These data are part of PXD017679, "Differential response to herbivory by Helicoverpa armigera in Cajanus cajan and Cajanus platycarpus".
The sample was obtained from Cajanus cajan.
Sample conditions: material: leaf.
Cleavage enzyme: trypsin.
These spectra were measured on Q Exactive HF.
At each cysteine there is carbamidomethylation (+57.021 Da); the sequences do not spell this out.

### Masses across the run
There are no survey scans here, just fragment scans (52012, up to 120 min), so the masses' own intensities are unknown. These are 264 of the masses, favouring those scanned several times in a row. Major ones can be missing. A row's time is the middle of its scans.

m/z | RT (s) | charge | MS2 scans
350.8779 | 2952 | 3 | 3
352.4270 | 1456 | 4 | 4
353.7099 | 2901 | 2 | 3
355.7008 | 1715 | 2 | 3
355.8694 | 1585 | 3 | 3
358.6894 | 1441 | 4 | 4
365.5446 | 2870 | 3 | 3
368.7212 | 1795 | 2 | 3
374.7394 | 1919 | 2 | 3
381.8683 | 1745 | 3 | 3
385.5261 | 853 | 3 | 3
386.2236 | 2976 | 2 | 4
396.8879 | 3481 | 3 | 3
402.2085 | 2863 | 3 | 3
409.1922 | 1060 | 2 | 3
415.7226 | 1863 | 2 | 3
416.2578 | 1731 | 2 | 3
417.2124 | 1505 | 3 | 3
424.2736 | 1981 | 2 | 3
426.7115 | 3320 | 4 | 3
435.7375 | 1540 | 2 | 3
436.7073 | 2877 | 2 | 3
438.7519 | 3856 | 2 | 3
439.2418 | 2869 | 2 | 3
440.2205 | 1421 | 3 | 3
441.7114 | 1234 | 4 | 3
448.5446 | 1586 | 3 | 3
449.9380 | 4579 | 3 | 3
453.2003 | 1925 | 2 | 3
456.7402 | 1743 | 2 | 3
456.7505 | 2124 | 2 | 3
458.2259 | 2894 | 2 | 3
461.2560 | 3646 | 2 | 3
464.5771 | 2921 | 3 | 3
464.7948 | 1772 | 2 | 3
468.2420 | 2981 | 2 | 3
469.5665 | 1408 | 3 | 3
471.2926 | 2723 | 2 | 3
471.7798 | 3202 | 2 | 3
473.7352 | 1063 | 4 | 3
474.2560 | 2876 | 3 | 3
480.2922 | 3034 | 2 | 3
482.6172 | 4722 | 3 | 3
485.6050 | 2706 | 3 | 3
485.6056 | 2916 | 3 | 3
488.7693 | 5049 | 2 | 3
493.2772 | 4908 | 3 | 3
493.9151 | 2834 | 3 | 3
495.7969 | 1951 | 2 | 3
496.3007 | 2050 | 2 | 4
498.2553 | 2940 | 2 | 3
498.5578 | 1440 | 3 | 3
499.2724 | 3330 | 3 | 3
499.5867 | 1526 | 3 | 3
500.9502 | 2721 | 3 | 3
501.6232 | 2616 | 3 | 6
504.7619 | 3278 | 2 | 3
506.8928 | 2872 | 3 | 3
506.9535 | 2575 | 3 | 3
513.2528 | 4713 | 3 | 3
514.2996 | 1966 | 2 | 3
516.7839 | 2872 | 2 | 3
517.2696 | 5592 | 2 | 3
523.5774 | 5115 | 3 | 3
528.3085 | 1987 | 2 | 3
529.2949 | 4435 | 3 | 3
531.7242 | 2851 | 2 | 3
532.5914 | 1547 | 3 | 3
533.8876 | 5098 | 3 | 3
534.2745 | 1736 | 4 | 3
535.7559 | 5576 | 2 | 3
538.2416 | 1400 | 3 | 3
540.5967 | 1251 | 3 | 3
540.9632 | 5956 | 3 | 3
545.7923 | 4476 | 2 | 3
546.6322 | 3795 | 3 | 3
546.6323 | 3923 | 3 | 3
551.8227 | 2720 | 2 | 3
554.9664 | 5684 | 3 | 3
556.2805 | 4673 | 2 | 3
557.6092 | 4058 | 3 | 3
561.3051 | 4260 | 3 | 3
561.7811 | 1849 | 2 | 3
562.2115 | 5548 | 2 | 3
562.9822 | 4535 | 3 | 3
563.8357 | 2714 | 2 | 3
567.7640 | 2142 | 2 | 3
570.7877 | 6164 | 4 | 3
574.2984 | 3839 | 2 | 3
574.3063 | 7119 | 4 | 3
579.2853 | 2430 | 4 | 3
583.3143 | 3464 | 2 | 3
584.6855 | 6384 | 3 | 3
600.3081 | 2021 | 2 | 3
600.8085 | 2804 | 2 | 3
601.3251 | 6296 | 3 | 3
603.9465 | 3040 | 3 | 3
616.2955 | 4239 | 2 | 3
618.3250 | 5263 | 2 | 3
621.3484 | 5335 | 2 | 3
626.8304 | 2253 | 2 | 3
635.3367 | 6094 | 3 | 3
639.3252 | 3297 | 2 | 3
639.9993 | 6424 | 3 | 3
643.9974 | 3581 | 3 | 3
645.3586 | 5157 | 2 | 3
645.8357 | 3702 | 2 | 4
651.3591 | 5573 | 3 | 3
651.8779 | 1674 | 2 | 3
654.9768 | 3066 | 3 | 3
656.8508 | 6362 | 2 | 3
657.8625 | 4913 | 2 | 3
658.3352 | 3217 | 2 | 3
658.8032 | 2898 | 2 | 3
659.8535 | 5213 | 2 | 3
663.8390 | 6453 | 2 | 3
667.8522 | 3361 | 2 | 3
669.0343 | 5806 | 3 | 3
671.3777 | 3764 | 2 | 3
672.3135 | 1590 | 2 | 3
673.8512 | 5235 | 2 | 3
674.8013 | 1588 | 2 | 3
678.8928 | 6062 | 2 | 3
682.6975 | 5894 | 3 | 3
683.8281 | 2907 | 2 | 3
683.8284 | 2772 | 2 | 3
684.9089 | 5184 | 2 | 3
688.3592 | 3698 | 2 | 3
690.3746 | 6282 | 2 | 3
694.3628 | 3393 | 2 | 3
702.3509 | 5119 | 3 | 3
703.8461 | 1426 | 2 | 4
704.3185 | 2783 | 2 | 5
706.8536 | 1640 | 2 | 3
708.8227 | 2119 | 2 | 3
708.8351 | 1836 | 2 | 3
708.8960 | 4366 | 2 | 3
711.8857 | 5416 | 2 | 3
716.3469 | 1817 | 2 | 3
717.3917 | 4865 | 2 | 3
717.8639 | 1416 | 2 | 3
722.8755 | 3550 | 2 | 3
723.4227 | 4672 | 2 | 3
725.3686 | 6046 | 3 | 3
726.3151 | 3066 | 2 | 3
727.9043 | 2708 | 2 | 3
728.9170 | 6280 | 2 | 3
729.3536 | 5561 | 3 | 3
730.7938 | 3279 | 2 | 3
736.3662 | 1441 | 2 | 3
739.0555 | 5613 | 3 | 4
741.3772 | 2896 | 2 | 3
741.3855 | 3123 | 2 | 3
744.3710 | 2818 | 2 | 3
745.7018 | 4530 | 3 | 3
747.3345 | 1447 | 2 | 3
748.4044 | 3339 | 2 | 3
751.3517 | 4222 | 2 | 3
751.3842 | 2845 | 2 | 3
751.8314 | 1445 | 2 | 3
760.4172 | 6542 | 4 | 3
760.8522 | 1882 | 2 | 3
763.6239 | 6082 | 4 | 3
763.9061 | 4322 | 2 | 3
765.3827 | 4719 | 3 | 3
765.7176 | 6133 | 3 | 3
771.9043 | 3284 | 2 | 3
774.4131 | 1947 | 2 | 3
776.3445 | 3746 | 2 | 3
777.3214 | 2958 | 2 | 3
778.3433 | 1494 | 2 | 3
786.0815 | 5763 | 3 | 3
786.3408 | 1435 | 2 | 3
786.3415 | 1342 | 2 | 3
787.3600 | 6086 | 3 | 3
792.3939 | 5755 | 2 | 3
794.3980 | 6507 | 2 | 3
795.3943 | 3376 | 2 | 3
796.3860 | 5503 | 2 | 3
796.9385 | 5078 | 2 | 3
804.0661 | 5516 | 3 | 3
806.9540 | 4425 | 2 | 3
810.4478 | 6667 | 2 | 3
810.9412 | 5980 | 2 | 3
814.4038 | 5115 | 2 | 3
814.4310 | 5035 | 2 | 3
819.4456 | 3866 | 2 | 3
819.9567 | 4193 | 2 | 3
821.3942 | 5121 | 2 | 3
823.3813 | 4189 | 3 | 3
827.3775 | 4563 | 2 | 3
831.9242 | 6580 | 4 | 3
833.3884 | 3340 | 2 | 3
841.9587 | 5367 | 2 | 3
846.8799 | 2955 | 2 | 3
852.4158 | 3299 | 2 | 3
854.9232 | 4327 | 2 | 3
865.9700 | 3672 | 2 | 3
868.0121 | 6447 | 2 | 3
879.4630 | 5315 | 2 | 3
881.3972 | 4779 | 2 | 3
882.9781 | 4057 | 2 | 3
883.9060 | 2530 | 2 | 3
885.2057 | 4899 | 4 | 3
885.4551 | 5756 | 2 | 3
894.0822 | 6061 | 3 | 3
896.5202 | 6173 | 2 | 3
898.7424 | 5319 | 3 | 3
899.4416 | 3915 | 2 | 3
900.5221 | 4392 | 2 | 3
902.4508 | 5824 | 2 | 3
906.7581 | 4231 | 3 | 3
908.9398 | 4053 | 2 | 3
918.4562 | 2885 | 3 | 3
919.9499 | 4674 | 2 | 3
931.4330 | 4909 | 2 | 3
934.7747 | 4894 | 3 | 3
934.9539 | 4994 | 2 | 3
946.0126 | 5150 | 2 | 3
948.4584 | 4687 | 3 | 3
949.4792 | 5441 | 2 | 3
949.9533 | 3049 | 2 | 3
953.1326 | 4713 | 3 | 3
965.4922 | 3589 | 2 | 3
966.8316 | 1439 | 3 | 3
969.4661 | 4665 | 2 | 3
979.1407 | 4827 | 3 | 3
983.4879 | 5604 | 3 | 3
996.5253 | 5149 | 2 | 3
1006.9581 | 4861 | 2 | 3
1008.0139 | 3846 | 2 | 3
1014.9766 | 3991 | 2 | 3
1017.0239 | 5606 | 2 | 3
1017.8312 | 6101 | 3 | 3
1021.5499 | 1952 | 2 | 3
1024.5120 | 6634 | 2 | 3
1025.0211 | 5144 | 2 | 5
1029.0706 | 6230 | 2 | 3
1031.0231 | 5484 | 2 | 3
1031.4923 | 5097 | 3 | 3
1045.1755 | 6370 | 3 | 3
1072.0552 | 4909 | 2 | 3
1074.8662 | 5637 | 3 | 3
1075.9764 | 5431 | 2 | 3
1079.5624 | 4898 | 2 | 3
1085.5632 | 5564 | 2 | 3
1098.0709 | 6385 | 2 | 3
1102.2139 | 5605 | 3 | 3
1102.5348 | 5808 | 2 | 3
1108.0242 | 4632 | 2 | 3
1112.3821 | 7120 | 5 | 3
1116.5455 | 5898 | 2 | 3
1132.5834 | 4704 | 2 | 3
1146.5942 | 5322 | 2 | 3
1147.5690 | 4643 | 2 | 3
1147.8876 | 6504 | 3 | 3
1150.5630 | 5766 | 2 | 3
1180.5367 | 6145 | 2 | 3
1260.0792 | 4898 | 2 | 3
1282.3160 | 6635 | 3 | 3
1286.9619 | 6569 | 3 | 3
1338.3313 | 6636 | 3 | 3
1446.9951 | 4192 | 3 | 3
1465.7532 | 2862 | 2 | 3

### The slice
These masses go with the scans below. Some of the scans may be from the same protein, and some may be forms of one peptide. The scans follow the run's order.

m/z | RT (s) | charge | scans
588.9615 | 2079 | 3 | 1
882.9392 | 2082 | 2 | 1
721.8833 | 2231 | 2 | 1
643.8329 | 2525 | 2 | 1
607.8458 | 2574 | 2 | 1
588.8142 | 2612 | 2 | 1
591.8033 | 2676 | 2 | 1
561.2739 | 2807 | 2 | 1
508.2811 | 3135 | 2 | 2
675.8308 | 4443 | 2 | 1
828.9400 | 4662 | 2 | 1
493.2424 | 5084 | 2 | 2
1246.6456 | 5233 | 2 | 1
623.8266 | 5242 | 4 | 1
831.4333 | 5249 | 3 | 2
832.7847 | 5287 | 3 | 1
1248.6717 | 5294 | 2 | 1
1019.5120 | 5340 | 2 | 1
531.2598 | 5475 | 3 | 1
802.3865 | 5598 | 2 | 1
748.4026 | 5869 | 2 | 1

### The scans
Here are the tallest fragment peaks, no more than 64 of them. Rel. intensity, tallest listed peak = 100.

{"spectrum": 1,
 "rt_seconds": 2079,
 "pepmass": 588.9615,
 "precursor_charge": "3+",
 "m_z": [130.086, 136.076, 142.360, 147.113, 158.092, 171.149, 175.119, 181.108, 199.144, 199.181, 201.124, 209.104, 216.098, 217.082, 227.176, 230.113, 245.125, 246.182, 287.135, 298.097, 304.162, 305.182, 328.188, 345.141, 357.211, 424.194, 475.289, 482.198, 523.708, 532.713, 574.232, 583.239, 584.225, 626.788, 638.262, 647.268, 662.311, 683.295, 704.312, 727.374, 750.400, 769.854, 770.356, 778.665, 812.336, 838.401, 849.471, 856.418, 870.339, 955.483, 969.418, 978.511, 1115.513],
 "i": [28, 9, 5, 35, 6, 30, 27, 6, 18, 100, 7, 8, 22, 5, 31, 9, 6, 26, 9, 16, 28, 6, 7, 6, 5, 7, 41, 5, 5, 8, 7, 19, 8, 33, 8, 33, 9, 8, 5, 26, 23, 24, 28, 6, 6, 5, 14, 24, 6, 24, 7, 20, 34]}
Possible peptides:
1. LLTNAHCVEHDTQVK (firm, 99%)
Source protein: Protease Do-like 2, chloroplastic (KK1_010768, A0A151TWT3)
Assignments:
mz,ion
130.086,y1-NH3
147.113,y1
181.108,int(AH-CO)
199.181,a2
209.104,int(AH)
216.098,int(TN)
217.082,int(DT)
227.176,b2
230.113,int(TQ)
246.182,y2
287.135,int(TNA)
298.097,int(HC)
345.141,int(DTQ)
357.211,y3-NH3
424.194,int(TNAH)
475.289,y4
482.198,int(HDTQ)
626.788,y10++
662.311,y11++
727.374,y6
769.854,y13++
770.356,y13++ M+1
838.401,y7-H2O
856.418,y7
955.483,y8
1115.513,y9

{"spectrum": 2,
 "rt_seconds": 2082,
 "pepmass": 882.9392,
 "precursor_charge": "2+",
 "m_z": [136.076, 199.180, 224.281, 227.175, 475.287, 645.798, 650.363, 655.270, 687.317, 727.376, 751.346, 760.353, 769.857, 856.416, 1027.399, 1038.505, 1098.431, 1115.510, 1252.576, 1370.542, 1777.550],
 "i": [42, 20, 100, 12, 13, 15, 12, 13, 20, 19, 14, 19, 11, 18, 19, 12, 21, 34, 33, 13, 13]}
The same neutral mass as scan 1, at another charge and at about the same time. Recurring here: scan 1's b2, y4, y6, y7, y9 and y13++.
Possible peptides:
1. LLTNAHCVEHDTQVK (firm, 99%)
Source protein: Protease Do-like 2, chloroplastic (KK1_010768, A0A151TWT3)
Assignments:
mz,ion
199.180,a2
227.175,b2
475.287,y4
645.798,b11++
650.363,b6
687.317,b12-H2O++
727.376,y6
751.346,b13-H2O++
760.353,b13++
769.857,y13++
856.416,y7
1038.505,b9
1115.510,y9
1252.576,y10

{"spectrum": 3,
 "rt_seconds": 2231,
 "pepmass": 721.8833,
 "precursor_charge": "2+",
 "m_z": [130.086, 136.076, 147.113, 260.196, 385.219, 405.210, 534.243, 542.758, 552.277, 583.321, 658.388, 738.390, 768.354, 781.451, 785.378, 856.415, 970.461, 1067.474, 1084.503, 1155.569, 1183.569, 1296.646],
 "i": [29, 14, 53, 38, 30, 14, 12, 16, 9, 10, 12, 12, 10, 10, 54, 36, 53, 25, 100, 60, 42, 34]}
Possible peptides:
1. RVEPTSDANNVLK (firm, 99%)
Source protein: Protease Do-like 2, chloroplastic (KK1_010768, A0A151TWT3)
Assignments:
mz,ion
130.086,y1-NH3
147.113,y1
260.196,y2
385.219,b3
534.243,b10-NH3++
542.758,b10++
583.321,b5
658.388,y6
768.354,b7-NH3
785.378,b7
856.415,b8
970.461,b9
1067.474,b10-NH3
1084.503,b10
1155.569,a11
1183.569,b11
1296.646,b12

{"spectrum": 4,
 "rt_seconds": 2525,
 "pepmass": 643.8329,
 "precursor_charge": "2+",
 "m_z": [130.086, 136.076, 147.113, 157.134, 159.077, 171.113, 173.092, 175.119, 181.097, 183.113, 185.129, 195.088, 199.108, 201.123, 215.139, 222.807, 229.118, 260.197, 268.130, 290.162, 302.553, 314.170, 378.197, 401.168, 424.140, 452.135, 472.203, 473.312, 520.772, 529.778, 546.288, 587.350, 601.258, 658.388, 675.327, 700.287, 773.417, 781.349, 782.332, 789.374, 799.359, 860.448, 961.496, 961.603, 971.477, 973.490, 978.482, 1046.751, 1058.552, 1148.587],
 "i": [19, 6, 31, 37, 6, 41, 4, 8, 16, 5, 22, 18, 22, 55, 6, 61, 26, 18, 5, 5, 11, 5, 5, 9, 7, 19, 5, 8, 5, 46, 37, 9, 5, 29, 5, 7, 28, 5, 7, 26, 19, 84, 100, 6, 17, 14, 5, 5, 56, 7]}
Against scan 3, the neutral mass is about 156.10 Da lighter. Shared peaks include that scan's y1, y2 and y6. Shifted by that mass: scan 3's b3 to 229.118 (b2 here).
Possible peptides:
1. VEPTSDANNVLK (firm, 99%)
Source protein: Protease Do-like 2, chloroplastic (KK1_010768, A0A151TWT3)
Assignments:
mz,ion
130.086,y1-NH3
147.113,y1
171.113,int(PT-CO)
181.097,int(PT-H2O)
199.108,int(PT)
201.123,a2
229.118,b2
260.197,y2
401.168,int(PTSD)
472.203,int(PTSDA)
473.312,y4
520.772,y10-H2O++
529.778,y10++
587.350,y5
658.388,y6
773.417,y7
860.448,y8
961.496,y9
1058.552,y10

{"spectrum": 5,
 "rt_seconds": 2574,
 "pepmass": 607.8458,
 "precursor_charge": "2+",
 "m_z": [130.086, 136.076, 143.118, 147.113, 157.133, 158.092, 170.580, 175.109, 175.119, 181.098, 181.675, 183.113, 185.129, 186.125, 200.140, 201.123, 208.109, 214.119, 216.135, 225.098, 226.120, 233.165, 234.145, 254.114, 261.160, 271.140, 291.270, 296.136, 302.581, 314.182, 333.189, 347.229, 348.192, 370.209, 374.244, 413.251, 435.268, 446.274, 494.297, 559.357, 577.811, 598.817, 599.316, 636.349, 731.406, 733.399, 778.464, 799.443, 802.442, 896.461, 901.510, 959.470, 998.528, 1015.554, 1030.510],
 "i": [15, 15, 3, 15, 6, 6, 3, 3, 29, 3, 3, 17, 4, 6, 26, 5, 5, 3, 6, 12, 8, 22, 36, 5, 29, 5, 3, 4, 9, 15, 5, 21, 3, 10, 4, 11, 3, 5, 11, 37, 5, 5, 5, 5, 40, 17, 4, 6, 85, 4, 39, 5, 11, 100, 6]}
Possible peptides:
1. AKNVAGDIIGTR (firm, 99%)
Source protein: Chlorophyll a-b binding protein, chloroplastic (KK1_020066, A0A151U9D6)
Assignments:
mz,ion
158.092,y1-NH3
175.119,y1
183.113,b2-NH3
186.125,int(NV-CO)
200.140,b2
214.119,int(NV)
314.182,b3
333.189,y3
413.251,b4
446.274,y4
559.357,y5
731.406,y7
802.442,y8
901.510,y9
998.528,y10-NH3
1015.554,y10

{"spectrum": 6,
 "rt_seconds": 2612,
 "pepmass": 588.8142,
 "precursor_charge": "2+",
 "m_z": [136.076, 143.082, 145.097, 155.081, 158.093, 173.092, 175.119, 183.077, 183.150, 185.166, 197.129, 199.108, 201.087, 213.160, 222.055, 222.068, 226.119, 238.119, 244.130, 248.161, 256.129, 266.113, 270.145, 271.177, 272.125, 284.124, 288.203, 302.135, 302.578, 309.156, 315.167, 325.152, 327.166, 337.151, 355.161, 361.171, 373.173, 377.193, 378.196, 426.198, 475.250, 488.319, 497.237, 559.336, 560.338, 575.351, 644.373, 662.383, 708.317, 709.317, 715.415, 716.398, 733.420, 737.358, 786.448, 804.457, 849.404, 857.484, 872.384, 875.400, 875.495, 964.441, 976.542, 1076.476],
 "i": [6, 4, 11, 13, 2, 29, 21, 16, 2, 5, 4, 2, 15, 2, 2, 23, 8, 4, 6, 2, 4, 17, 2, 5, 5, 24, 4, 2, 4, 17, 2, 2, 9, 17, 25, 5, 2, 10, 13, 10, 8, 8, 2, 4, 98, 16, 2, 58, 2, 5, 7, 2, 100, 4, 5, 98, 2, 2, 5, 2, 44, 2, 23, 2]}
Possible peptides:
1. EATAAASSSILR (firm, 99%)
Source protein: Protease Do-like 2, chloroplastic (KK1_010768, A0A151TWT3)
Assignments:
mz,ion
143.082,int(AA)
158.093,y1-NH3
173.092,a2
175.119,y1
183.077,b2-H2O
201.087,b2
226.119,int(ATA-H2O)
244.130,int(ATA)
271.177,y2-NH3
284.124,b3-H2O
288.203,y2
302.135,b3
315.167,int(ATAA)
355.161,b4-H2O
373.173,b4
426.198,b5-H2O
488.319,y4
497.237,b6-H2O
575.351,y5
644.373,y6-H2O
662.383,y6
715.415,y7-H2O
716.398,y7-NH3
733.420,y7
786.448,y8-H2O
804.457,y8
857.484,y9-H2O
875.495,y9
976.542,y10

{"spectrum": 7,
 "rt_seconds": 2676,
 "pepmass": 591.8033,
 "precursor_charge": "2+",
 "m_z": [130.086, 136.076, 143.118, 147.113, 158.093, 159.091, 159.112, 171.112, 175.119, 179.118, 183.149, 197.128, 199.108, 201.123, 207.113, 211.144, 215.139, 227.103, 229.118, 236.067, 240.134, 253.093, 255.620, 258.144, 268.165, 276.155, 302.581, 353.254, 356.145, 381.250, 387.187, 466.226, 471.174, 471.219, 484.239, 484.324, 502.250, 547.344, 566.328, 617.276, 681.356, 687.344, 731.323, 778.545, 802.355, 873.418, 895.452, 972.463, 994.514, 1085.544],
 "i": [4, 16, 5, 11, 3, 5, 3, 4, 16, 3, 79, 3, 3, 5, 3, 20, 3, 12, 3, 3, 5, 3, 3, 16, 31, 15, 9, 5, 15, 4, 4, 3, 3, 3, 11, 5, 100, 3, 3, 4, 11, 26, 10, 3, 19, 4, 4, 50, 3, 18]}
Possible peptides:
1. PLGLANDPEEK (firm, 99%)
Source protein: Chlorophyll a-b binding protein, chloroplastic (KK1_020066, A0A151U9D6)
Assignments:
mz,ion
130.086,y1-NH3
143.118,int(LG-CO)
147.113,y1
171.112,int(LG)
183.149,a2
199.108,int(PE-CO)
211.144,b2
227.103,int(PE)
258.144,y2-H2O
268.165,b3
276.155,y2
353.254,a4
356.145,int(PEE)
381.250,b4
387.187,y3-H2O
471.174,int(DPEE)
484.239,y4-H2O
502.250,y4
566.328,b6
617.276,y5
681.356,b7
731.323,y6
802.355,y7
972.463,y9
1085.544,y10

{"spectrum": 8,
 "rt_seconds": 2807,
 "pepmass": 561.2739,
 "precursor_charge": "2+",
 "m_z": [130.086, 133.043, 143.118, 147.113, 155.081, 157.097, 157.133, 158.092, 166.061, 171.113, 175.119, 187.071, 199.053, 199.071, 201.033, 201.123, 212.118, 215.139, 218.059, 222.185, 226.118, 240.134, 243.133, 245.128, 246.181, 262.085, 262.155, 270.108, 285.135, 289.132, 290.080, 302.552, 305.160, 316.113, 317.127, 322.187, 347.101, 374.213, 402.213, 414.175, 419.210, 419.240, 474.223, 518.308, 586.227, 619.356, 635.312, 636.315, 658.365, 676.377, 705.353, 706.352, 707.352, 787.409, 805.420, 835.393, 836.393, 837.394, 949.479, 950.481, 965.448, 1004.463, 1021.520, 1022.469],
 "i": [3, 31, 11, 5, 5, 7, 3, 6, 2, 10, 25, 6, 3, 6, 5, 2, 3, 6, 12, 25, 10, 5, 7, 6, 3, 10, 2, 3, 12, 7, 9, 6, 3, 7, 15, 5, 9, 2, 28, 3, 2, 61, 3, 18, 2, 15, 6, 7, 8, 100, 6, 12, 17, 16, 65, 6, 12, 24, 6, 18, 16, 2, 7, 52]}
Possible peptides:
1. VGCEGTVPFR (firm, 99%)
Source protein: Protease Do-like 2, chloroplastic (KK1_010768, A0A151TWT3)
Assignments:
mz,ion
133.043,Imm-C(cam)
157.097,b2
158.092,y1-NH3
175.119,y1
187.071,int(EG)
201.123,int(TV)
218.059,int(GC)
245.128,int(PF)
262.085,int(CE-CO)
289.132,a3
290.080,int(CE)
305.160,y2-NH3
317.127,b3
322.187,y2
347.101,int(GCE)
402.213,y3-NH3
419.240,y3
474.223,y8-H2O++
518.308,y4
586.227,b6-H2O
619.356,y5
658.365,y6-H2O
676.377,y6
787.409,y7-H2O
805.420,y7
965.448,y8
1004.463,y9-H2O
1022.469,y9

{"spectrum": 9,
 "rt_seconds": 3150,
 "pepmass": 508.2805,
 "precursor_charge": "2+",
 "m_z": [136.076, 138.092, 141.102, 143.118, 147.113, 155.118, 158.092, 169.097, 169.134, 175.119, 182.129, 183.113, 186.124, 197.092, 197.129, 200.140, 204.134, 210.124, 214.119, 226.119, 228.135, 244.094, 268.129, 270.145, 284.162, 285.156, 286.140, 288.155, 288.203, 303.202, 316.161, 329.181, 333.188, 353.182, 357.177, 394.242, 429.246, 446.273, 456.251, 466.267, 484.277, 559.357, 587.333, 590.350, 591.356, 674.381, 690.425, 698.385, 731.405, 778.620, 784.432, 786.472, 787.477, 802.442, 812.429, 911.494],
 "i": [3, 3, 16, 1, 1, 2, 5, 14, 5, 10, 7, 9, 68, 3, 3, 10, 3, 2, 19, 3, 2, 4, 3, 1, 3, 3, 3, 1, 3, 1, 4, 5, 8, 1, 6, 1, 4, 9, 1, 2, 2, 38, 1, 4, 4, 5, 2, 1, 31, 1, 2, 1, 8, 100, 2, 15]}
Against scan 5, the neutral mass is about 199.13 Da lighter. Recurring here: that scan's y1, y3, y4, y5, y7 and y8. Shifted by that mass: that scan's b4 to 214.119 (b2 here).
Possible peptides:
1. NVAGDIIGTR (firm, 99%)
Source protein: Chlorophyll a-b binding protein, chloroplastic (KK1_020066, A0A151U9D6)
Assignments:
mz,ion
158.092,y1-NH3
175.119,y1
186.124,a2
197.092,b2-NH3
214.119,b2
228.135,int(VAG)
244.094,int(AGD)
268.129,b3-NH3
285.156,b3
286.140,int(GDI)
316.161,y3-NH3
329.181,y6-NH3++
333.188,y3
357.177,int(AGDI)
429.246,y4-NH3
446.273,y4
559.357,y5
674.381,y6
731.405,y7
784.432,y8-H2O
802.442,y8

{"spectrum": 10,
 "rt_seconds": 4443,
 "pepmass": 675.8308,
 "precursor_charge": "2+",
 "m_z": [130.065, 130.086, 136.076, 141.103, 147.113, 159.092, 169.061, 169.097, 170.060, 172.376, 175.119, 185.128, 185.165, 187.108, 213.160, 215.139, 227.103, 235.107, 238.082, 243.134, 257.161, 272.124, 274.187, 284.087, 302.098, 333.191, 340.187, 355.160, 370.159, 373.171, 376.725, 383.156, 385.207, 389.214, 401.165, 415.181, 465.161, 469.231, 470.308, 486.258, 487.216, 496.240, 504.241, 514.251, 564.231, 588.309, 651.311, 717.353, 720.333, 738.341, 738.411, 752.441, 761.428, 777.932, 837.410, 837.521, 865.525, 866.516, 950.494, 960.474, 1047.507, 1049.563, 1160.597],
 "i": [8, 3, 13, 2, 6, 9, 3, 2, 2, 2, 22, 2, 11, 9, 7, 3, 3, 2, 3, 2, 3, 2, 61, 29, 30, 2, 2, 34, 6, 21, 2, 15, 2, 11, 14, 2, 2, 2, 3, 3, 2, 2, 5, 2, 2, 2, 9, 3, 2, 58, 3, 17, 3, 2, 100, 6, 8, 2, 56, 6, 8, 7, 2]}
Possible peptides:
1. EGDVIVSFDDVR (firm, 99%)
Source protein: Protease Do-like 2, chloroplastic (KK1_010768, A0A151TWT3)
Assignments:
mz,ion
169.061,b2-H2O
169.097,int(VS-H2O)
175.119,y1
185.165,int(VI-CO)
187.108,int(VS)
213.160,int(VI)
235.107,int(SF)
257.161,y2-NH3
272.124,int(GDV)
274.187,y2
284.087,b3-H2O
302.098,b3
373.171,a4
383.156,b4-H2O
385.207,int(GDVI)
389.214,y3
401.165,b4
465.161,int(SFDD)
486.258,a5
487.216,y4-NH3
496.240,b5-H2O
504.241,y4
514.251,b5
651.311,y5
720.333,y6-H2O
738.341,y6
837.410,y7
950.494,y8
1049.563,y9

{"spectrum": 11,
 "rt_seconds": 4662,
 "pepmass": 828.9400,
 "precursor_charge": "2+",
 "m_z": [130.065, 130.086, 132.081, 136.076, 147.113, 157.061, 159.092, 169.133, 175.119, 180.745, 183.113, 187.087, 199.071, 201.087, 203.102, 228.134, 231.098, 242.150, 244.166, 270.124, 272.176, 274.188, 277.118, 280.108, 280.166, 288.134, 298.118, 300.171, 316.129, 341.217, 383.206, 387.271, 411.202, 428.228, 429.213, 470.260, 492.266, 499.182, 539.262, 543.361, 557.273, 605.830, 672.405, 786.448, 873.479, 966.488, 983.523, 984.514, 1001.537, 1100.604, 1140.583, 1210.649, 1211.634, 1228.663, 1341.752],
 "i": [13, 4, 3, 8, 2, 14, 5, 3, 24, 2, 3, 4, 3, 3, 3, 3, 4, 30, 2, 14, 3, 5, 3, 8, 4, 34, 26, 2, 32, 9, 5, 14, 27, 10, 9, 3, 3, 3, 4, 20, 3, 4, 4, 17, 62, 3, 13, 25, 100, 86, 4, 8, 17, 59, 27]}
Possible peptides:
1. EWLQVQSNEGVLVR (firm, 99%)
Source protein: Protease Do-like 2, chloroplastic (KK1_010768, A0A151TWT3)
Assignments:
mz,ion
159.092,Imm-W
175.119,y1
228.134,int(QV)
242.150,int(LQ)
272.176,int(WL-CO)
274.188,y2
288.134,a2
298.118,b2-H2O
300.171,int(WL)
316.129,b2
341.217,int(LQV)
387.271,y3
411.202,b3-H2O
428.228,int(WLQ)
429.213,b3
492.266,y9-H2O++
539.262,b4-H2O
543.361,y5
557.273,b4
605.830,y11-H2O++
672.405,y6
786.448,y7
873.479,y8
983.523,y9-H2O
984.514,y9-NH3
1001.537,y9
1100.604,y10
1210.649,y11-H2O
1211.634,y11-NH3
1228.663,y11
1341.752,y12

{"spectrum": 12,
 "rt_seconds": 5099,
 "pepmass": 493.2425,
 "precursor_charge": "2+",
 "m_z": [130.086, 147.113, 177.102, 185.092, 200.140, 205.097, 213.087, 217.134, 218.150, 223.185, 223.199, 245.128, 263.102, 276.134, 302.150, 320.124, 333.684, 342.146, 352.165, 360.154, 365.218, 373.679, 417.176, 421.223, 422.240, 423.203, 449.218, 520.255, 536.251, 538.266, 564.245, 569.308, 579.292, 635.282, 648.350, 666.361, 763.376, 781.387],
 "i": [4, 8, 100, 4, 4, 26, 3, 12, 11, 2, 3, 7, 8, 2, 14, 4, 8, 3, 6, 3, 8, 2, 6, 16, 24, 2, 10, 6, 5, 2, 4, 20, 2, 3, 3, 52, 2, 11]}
Possible peptides:
1. GFDPFGFAK (firm, 99%)
Source protein: Chlorophyll a-b binding protein, chloroplastic (KK1_020066, A0A151U9D6)
Assignments:
mz,ion
130.086,y1-NH3
147.113,y1
177.102,a2
185.092,int(DP-CO)
200.140,y2-H2O
205.097,b2
213.087,int(DP)
217.134,int(PF-CO)
218.150,y2
245.128,int(PF)
263.102,int(FD)
276.134,int(GFA)
302.150,int(PFG)
320.124,b3
333.684,y6++
352.165,int(FGF)
360.154,int(FDP)
365.218,y3
417.176,b4
422.240,y4
423.203,int(FGFA)
449.218,int(PFGF)
520.255,int(PFGFA)
536.251,a5
564.245,b5
569.308,y5
666.361,y6
763.376,y7-H2O
781.387,y7

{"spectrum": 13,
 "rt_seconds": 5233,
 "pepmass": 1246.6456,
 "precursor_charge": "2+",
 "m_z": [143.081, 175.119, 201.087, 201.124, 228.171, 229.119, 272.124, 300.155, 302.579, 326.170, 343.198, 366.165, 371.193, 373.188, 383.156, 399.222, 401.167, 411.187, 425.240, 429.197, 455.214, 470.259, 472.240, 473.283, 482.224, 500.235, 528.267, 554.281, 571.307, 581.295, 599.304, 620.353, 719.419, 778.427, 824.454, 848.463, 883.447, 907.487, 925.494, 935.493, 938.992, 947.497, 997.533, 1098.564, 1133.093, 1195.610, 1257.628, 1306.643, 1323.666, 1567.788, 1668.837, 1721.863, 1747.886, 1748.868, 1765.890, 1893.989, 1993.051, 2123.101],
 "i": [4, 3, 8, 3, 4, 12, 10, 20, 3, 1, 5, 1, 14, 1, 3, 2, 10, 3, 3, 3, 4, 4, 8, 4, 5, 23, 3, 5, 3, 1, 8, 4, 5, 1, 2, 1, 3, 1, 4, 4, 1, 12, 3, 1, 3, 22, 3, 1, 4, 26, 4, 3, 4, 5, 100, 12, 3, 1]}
Possible peptides:
1. VEAAEVKPTPFQPYSEVFGLQR (firm, 99%)
Source protein: Chlorophyll a-b binding protein, chloroplastic (KK1_020066, A0A151U9D6)
Assignments:
mz,ion
143.081,int(AA)
175.119,y1
201.087,int(EA)
201.124,a2
228.171,int(VK)
229.119,b2
272.124,int(EAA)
300.155,b3
343.198,a4
371.193,b4
373.188,int(PFQ)
401.167,int(EAAE)
472.240,a5
473.283,y4
482.224,b5-H2O
500.235,b5
571.307,a6
581.295,b6-H2O
599.304,b6
620.353,y5
719.419,y6
824.454,b8
848.463,y7
883.447,y15++
907.487,b9-H2O
925.494,b9
935.493,y8
938.992,y16-NH3++
947.497,y16++
1098.564,y9
1195.610,y10
1306.643,y11-NH3
1323.666,y11
1567.788,y13
1668.837,y14
1747.886,y15-H2O
1748.868,y15-NH3
1765.890,y15
1893.989,y16
1993.051,y17

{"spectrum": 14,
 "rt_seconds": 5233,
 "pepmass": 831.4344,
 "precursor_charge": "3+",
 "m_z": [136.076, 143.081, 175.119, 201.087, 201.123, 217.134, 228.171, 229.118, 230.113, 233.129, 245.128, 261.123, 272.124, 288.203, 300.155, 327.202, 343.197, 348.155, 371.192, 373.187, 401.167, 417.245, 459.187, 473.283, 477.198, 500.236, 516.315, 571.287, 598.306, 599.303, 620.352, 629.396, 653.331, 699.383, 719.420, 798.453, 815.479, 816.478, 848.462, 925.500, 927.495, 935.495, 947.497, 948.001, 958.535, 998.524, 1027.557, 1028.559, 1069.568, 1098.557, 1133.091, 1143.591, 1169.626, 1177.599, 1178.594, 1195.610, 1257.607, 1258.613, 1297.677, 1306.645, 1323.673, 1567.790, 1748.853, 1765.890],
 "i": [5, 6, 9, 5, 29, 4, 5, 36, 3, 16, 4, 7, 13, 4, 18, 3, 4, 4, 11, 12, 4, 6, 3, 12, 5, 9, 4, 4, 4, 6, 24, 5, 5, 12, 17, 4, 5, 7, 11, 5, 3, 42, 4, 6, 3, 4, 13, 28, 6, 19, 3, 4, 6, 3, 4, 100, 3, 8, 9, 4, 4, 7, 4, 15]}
Same neutral mass as scan 13, at another charge and at about the same time. Shared peaks include scan 13's y7, y8, y9, y10, y11, y13, y15 and y16++.
Possible peptides:
1. VEAAEVKPTPFQPYSEVFGLQR (firm, 99%)
Source protein: Chlorophyll a-b binding protein, chloroplastic (KK1_020066, A0A151U9D6)
Assignments:
mz,ion
136.076,Imm-Y
143.081,int(AA)
175.119,y1
201.087,int(EA)
201.123,a2
217.134,int(PF-CO)
228.171,int(VK)
229.118,b2
233.129,int(PY-CO)
245.128,int(PF)
261.123,int(PY)
272.124,int(EAA)
300.155,b3
327.202,int(KPT)
343.197,a4
348.155,int(PYS)
371.192,b4
373.187,int(PFQ)
401.167,int(EAAE)
473.283,y4
477.198,int(PYSE)
500.236,b5
571.287,int(PTPFQ)
598.306,y10++
599.303,b6
620.352,y5
653.331,y11-H2O++
719.420,y6
848.462,y7
925.500,b9
935.495,y8
947.497,y16++
948.001,y16++ M+1
1098.557,y9
1169.626,b11
1177.599,y10-H2O
1178.594,y10-NH3
1195.610,y10
1297.677,b12
1306.645,y11-NH3
1323.673,y11
1567.790,y13
1748.853,y15-NH3
1765.890,y15

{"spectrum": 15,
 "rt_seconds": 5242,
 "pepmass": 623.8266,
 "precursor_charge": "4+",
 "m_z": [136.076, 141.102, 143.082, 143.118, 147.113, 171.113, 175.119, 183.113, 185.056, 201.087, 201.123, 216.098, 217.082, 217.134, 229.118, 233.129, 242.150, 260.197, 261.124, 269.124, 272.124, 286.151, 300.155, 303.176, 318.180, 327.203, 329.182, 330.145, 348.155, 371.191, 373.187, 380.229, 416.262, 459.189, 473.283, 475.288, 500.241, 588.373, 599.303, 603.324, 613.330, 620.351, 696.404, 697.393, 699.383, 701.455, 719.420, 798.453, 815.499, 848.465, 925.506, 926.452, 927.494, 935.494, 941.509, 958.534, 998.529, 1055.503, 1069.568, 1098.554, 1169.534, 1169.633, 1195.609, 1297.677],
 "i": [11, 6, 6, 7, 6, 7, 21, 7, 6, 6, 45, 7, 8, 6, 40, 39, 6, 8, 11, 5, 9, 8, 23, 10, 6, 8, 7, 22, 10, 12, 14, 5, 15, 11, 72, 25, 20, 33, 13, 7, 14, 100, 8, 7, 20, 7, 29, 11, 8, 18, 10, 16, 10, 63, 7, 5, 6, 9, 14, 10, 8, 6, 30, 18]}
The same neutral mass as scan 13, at another charge and at about the same time. Recurring here: that scan's y1, y4, y5, y6, y7, y8, y9 and y10.
Possible peptides:
1. VEAAEVKPTPFQPYSEVFGLQR (firm, 99%)
Source protein: Chlorophyll a-b binding protein, chloroplastic (KK1_020066, A0A151U9D6)
Assignments:
mz,ion
136.076,Imm-Y
143.082,int(AA)
143.118,int(GL-CO)
171.113,int(GL)
175.119,y1
201.087,int(EA)
201.123,a2
217.082,int(SE)
229.118,b2
233.129,int(PY-CO)
242.150,int(LQ)
261.124,int(PY)
272.124,int(EAA)
286.151,y2-NH3
300.155,b3
303.176,y2
318.180,int(FGL)
327.203,int(KPT)
330.145,int(PYS-H2O)
348.155,int(PYS)
371.191,b4
373.187,int(PFQ)
416.262,y3
473.283,y4
599.303,b6
603.324,y5-NH3
620.351,y5
719.420,y6
848.465,y7
925.506,b9
935.494,y8
1098.554,y9
1195.609,y10
1297.677,b12
Probable co-eluting peptide: DDLRLPTDENLLSQIK [z=3] - y1 147.113, y2 260.197, y4 475.288, y5 588.373, b5 613.330, y6 701.455, y7 815.499, b8 926.452, b9 1055.503

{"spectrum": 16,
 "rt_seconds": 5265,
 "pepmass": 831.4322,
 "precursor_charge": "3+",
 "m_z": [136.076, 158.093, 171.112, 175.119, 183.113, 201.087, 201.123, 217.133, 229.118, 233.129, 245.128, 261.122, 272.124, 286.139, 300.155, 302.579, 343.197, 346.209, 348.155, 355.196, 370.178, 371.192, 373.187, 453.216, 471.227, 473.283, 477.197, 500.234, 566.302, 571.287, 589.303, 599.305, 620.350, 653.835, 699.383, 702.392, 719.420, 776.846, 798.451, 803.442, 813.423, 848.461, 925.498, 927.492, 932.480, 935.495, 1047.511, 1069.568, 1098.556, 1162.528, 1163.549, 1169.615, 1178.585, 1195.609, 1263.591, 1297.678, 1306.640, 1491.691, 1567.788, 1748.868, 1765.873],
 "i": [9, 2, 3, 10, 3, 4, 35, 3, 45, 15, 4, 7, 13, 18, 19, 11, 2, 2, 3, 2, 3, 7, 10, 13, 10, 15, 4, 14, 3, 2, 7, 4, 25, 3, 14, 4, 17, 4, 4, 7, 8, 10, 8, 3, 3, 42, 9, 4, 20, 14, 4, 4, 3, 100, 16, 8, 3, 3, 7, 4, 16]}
The same neutral mass as scan 13, at another charge. The peaks in common include that scan's y5, y6, y7, y8, y9, y10, y13 and y15.
Possible peptides:
1. VEAAEVKPTPFQPYSEVFGLQR (firm, 99%)
Source protein: Chlorophyll a-b binding protein, chloroplastic (KK1_020066, A0A151U9D6)
Assignments:
mz,ion
136.076,Imm-Y
158.093,y1-NH3
171.112,int(GL)
175.119,y1
201.087,int(EA)
201.123,a2
217.133,int(PF-CO)
229.118,b2
233.129,int(PY-CO)
245.128,int(PF)
261.122,int(PY)
272.124,int(EAA)
300.155,b3
343.197,a4
348.155,int(PYS)
355.196,b7-H2O++
371.192,b4
373.187,int(PFQ)
473.283,y4
477.197,int(PYSE)
500.234,b5
571.287,int(PTPFQ)
589.303,y10-H2O++
599.305,b6
620.350,y5
702.392,y6-NH3
719.420,y6
848.461,y7
925.498,b9
935.495,y8
1098.556,y9
1169.615,b11
1178.585,y10-NH3
1195.609,y10
1297.678,b12
1306.640,y11-NH3
1567.788,y13
1748.868,y15-NH3
1765.873,y15

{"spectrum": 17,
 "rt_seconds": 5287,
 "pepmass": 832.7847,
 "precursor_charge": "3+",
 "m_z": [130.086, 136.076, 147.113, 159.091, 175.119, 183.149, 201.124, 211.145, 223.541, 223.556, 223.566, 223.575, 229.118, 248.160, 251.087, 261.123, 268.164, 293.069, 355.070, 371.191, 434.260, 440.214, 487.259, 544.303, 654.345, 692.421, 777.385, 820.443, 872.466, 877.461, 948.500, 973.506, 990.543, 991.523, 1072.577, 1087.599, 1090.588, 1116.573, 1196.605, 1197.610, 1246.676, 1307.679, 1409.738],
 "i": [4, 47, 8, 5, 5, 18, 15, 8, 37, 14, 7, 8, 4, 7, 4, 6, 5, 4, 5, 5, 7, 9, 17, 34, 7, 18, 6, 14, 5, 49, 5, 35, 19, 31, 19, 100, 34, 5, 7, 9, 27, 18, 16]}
Possible peptides:
1. LPHLQDSVTVVGYPLGGDTISVTK (firm, 99%)
Source protein: Protease Do-like 2, chloroplastic (KK1_010768, A0A151TWT3)
Assignments:
mz,ion
130.086,y1-NH3
136.076,Imm-Y
147.113,y1
183.149,a2
201.124,int(VT)
211.145,b2
248.160,y2
261.123,int(YP)
268.164,int(PLG)
434.260,y4
440.214,int(PLGGD)
487.259,b9-H2O++
544.303,y11++
654.345,y13++
820.443,y8
872.466,b8-H2O
877.461,y9
973.506,b9-H2O
990.543,y10
991.523,b9
1072.577,b10-H2O
1087.599,y11
1090.588,b10
1116.573,b22-NH3++
1246.676,b12
1307.679,y13
1409.738,b13

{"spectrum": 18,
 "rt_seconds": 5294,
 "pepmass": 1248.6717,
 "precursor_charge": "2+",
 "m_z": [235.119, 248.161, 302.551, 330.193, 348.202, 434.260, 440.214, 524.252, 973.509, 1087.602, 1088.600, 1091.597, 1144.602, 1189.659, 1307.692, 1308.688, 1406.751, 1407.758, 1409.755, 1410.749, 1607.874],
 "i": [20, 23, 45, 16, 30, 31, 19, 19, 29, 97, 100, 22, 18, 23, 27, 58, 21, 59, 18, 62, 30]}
Same neutral mass as scan 17, at another charge and at about the same time. The peaks in common include scan 17's b13, y2, y4, y11 and y13.
Possible peptides:
1. LPHLQDSVTVVGYPLGGDTISVTK (good, 90%)
Source protein: Protease Do-like 2, chloroplastic (KK1_010768, A0A151TWT3)
Assignments:
mz,ion
235.119,int(PH)
248.161,y2
330.193,b3-H2O
348.202,b3
434.260,y4
440.214,int(PLGGD)
973.509,b9-H2O
1087.602,y11
1088.600,y11 M+1
1189.659,b11
1307.692,y13
1406.751,y14
1409.755,b13

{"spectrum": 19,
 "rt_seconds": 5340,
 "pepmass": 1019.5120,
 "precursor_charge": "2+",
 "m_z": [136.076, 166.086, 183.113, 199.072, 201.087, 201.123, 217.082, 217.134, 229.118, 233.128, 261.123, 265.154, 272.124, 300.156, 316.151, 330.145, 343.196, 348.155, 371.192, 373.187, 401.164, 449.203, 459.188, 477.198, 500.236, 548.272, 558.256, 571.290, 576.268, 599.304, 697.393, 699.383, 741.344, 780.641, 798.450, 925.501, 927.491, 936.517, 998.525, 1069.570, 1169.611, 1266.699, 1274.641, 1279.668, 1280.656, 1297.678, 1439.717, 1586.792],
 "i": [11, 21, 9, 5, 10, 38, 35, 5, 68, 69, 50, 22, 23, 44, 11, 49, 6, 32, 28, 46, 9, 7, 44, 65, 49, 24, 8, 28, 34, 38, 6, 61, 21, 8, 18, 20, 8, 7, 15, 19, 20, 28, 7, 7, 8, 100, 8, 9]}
Against scan 16, the neutral mass is about 454.27 Da lighter. Shared peaks include scan 16's b2, b3, b4, b5, b6, b9, b11 and b12. Moved by the same mass: scan 16's y5 to 166.086 (y1 here), y6 to 265.154 (y2 here), y10 to 741.344 (y6 here).
Possible peptides:
1. VEAAEVKPTPFQPYSEVF (firm, 99%)
Source protein: Chlorophyll a-b binding protein, chloroplastic (KK1_020066, A0A151U9D6)
Assignments:
mz,ion
136.076,Imm-Y
166.086,y1
199.072,int(SE-H2O)
201.087,int(EA)
201.123,a2
217.082,int(SE)
229.118,b2
233.128,int(PY-CO)
261.123,int(PY)
265.154,y2
272.124,int(EAA)
300.156,b3
316.151,int(SEV)
330.145,int(PYS-H2O)
343.196,a4
348.155,int(PYS)
371.192,b4
373.187,int(PFQ)
401.164,int(EAAE)
477.198,int(PYSE)
500.236,b5
571.290,int(PTPFQ)
576.268,int(PYSEV)
599.304,b6
741.344,y6
925.501,b9
1169.611,b11
1279.668,b12-H2O
1280.656,b12-NH3
1297.678,b12
1439.717,y12

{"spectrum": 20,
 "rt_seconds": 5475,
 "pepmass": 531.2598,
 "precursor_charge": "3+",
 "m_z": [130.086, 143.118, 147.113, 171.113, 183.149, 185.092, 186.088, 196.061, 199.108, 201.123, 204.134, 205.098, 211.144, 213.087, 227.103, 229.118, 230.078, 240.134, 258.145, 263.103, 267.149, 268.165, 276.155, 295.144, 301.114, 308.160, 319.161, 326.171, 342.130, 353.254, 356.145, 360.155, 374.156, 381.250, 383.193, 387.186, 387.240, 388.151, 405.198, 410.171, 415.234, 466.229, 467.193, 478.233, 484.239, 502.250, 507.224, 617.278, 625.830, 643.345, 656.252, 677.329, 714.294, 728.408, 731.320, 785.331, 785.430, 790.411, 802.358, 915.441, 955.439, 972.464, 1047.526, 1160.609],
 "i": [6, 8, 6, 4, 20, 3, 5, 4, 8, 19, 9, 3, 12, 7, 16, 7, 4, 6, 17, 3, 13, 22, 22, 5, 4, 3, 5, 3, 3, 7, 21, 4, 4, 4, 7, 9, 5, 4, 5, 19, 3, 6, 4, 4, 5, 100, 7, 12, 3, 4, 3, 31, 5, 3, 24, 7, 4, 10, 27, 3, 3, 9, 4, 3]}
Against scan 7, this peptide measures about 409.17 Da heavier. The peaks in common include scan 7's y1, y2, y4, y5, y6, y7 and y9. Shifted by that mass: scan 7's b3 to 677.329 (b6 here), b4 to 790.411 (b7 here).
Possible peptides:
1. FFDPLGLANDPEEK (firm, 99%)
Source protein: Chlorophyll a-b binding protein, chloroplastic (KK1_020066, A0A151U9D6)
Assignments:
mz,ion
130.086,y1-NH3
143.118,int(LG-CO)
147.113,y1
171.113,int(LG)
183.149,int(PL-CO)
185.092,int(DP-CO)
186.088,int(AN)
199.108,int(PE-CO)
211.144,int(PL)
213.087,int(DP)
227.103,int(PE)
230.078,int(ND)
258.145,y2-H2O
263.103,int(FD)
267.149,a2
268.165,int(PLG)
276.155,y2
295.144,b2
301.114,int(AND)
326.171,int(DPL)
342.130,int(DPE)
356.145,int(PEE)
360.155,int(FDP)
381.250,int(PLGL)
383.193,int(DPLG)
387.186,y3-H2O
405.198,y3
410.171,b3
484.239,y4-H2O
502.250,y4
507.224,b4
617.278,y5
677.329,b6
714.294,y6-NH3
731.320,y6
785.331,y7-NH3
790.411,b7
802.358,y7
915.441,y8
955.439,y9-NH3
972.464,y9

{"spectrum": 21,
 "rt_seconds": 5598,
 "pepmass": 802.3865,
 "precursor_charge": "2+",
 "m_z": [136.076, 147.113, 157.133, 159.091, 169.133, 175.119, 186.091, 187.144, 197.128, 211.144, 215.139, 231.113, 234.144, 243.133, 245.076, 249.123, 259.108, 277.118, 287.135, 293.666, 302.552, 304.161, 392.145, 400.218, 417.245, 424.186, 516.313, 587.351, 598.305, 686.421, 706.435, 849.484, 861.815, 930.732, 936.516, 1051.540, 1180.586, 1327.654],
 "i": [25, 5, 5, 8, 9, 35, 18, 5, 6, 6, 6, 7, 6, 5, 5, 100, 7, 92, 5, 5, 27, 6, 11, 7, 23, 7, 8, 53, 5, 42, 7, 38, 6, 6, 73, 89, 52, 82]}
Possible peptides:
1. FEFEDSYVAVLER (firm, 99%)
Source protein: Protease Do-like 2, chloroplastic (KK1_010768, A0A151TWT3)
Assignments:
mz,ion
136.076,Imm-Y
175.119,y1
215.139,int(LE-CO)
243.133,int(LE)
245.076,int(ED)
249.123,a2
259.108,b2-H2O
277.118,b2
287.135,y2-NH3
304.161,y2
392.145,int(FED)
400.218,y3-NH3
417.245,y3
424.186,b3
516.313,y4
587.351,y5
686.421,y6
849.484,y7
936.516,y8
1051.540,y9
1180.586,y10
1327.654,y11

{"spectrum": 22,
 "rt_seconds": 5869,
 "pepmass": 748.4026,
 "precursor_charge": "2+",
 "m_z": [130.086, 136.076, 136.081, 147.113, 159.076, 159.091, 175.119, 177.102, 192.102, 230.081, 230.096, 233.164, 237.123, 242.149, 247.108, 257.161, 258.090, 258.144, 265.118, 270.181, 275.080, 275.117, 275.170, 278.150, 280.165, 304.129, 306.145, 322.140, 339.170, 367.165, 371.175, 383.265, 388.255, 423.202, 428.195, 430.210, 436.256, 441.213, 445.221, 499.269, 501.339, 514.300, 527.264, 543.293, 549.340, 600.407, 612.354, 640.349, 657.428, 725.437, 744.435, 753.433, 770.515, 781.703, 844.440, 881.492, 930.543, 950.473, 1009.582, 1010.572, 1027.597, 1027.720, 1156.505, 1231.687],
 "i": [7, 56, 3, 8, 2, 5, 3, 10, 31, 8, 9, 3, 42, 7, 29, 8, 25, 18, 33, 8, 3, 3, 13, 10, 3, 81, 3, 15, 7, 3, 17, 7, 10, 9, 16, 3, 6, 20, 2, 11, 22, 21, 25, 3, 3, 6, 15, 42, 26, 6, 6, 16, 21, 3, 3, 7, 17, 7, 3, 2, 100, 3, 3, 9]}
Possible peptides:
1. YTGFPCLGVLIQK (firm, 99%)
Source protein: Protease Do-like 2, chloroplastic (KK1_010768, A0A151TWT3)
Assignments:
mz,ion
130.086,y1-NH3
136.076,Imm-Y
147.113,y1
159.076,int(TG)
230.096,int(PC-CO)
237.123,a2
242.149,int(IQ)
247.108,b2-H2O
257.161,y2-H2O
258.090,int(PC)
258.144,y2-NH3
265.118,b2
270.181,int(LGV)
275.170,y2
304.129,b3-H2O
306.145,int(TGF)
322.140,b3
371.175,int(PCL)
383.265,int(LGVL)
388.255,y3
428.195,int(PCLG)
430.210,int(CLGV)
501.339,y4
514.300,y9++
527.264,int(PCLGV)
600.407,y5
640.349,int(PCLGVL)
657.428,y6
770.515,y7
930.543,y8
1010.572,y9-NH3
1027.597,y9
1231.687,y11

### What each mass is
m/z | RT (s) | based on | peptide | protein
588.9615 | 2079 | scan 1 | LLTNAHCVEHDTQVK | Protease Do-like 2, chloroplastic (A0A151TWT3)
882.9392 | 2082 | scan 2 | LLTNAHCVEHDTQVK | Protease Do-like 2, chloroplastic (A0A151TWT3)
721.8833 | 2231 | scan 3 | RVEPTSDANNVLK | Protease Do-like 2, chloroplastic (A0A151TWT3)
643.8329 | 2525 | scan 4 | VEPTSDANNVLK | Protease Do-like 2, chloroplastic (A0A151TWT3)
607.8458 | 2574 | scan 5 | AKNVAGDIIGTR | Chlorophyll a-b binding protein, chloroplastic (A0A151U9D6)
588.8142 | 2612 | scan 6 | EATAAASSSILR | Protease Do-like 2, chloroplastic (A0A151TWT3)
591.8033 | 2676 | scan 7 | PLGLANDPEEK | Chlorophyll a-b binding protein, chloroplastic (A0A151U9D6)
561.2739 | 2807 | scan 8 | VGCEGTVPFR | Protease Do-like 2, chloroplastic (A0A151TWT3)
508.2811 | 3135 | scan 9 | NVAGDIIGTR | Chlorophyll a-b binding protein, chloroplastic (A0A151U9D6)
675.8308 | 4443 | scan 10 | EGDVIVSFDDVR | Protease Do-like 2, chloroplastic (A0A151TWT3)
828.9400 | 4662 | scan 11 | EWLQVQSNEGVLVR | Protease Do-like 2, chloroplastic (A0A151TWT3)
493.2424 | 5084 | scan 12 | GFDPFGFAK | Chlorophyll a-b binding protein, chloroplastic (A0A151U9D6)
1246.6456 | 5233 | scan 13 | VEAAEVKPTPFQPYSEVFGLQR | Chlorophyll a-b binding protein, chloroplastic (A0A151U9D6)
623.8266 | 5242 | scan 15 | VEAAEVKPTPFQPYSEVFGLQR | Chlorophyll a-b binding protein, chloroplastic (A0A151U9D6)
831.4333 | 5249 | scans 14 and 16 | VEAAEVKPTPFQPYSEVFGLQR | Chlorophyll a-b binding protein, chloroplastic (A0A151U9D6)
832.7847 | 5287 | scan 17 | LPHLQDSVTVVGYPLGGDTISVTK | Protease Do-like 2, chloroplastic (A0A151TWT3)
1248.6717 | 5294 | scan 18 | LPHLQDSVTVVGYPLGGDTISVTK | Protease Do-like 2, chloroplastic (A0A151TWT3)
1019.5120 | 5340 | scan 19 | VEAAEVKPTPFQPYSEVF | Chlorophyll a-b binding protein, chloroplastic (A0A151U9D6)
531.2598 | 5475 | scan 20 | FFDPLGLANDPEEK | Chlorophyll a-b binding protein, chloroplastic (A0A151U9D6)
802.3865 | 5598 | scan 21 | FEFEDSYVAVLER | Protease Do-like 2, chloroplastic (A0A151TWT3)
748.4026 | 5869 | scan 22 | YTGFPCLGVLIQK | Protease Do-like 2, chloroplastic (A0A151TWT3)

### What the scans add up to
- Scans 1, 2, 3, 4, 6, 8, 10, 11, 17, 18, 21 and 22: 10 peptides of Protease Do-like 2, chloroplastic (KK1_010768, A0A151TWT3). These scans cover residues 151-165, 210-233, 314-326, 334-382 and 515-539 of its 587 residues.
- Scans 5, 7, 9, 12, 13, 14, 15, 16, 19 and 20: 7 peptides of Chlorophyll a-b binding protein, chloroplastic (KK1_020066, A0A151U9D6). These scans cover residues 71-79, 96-129 and 216-229 of its 270 residues.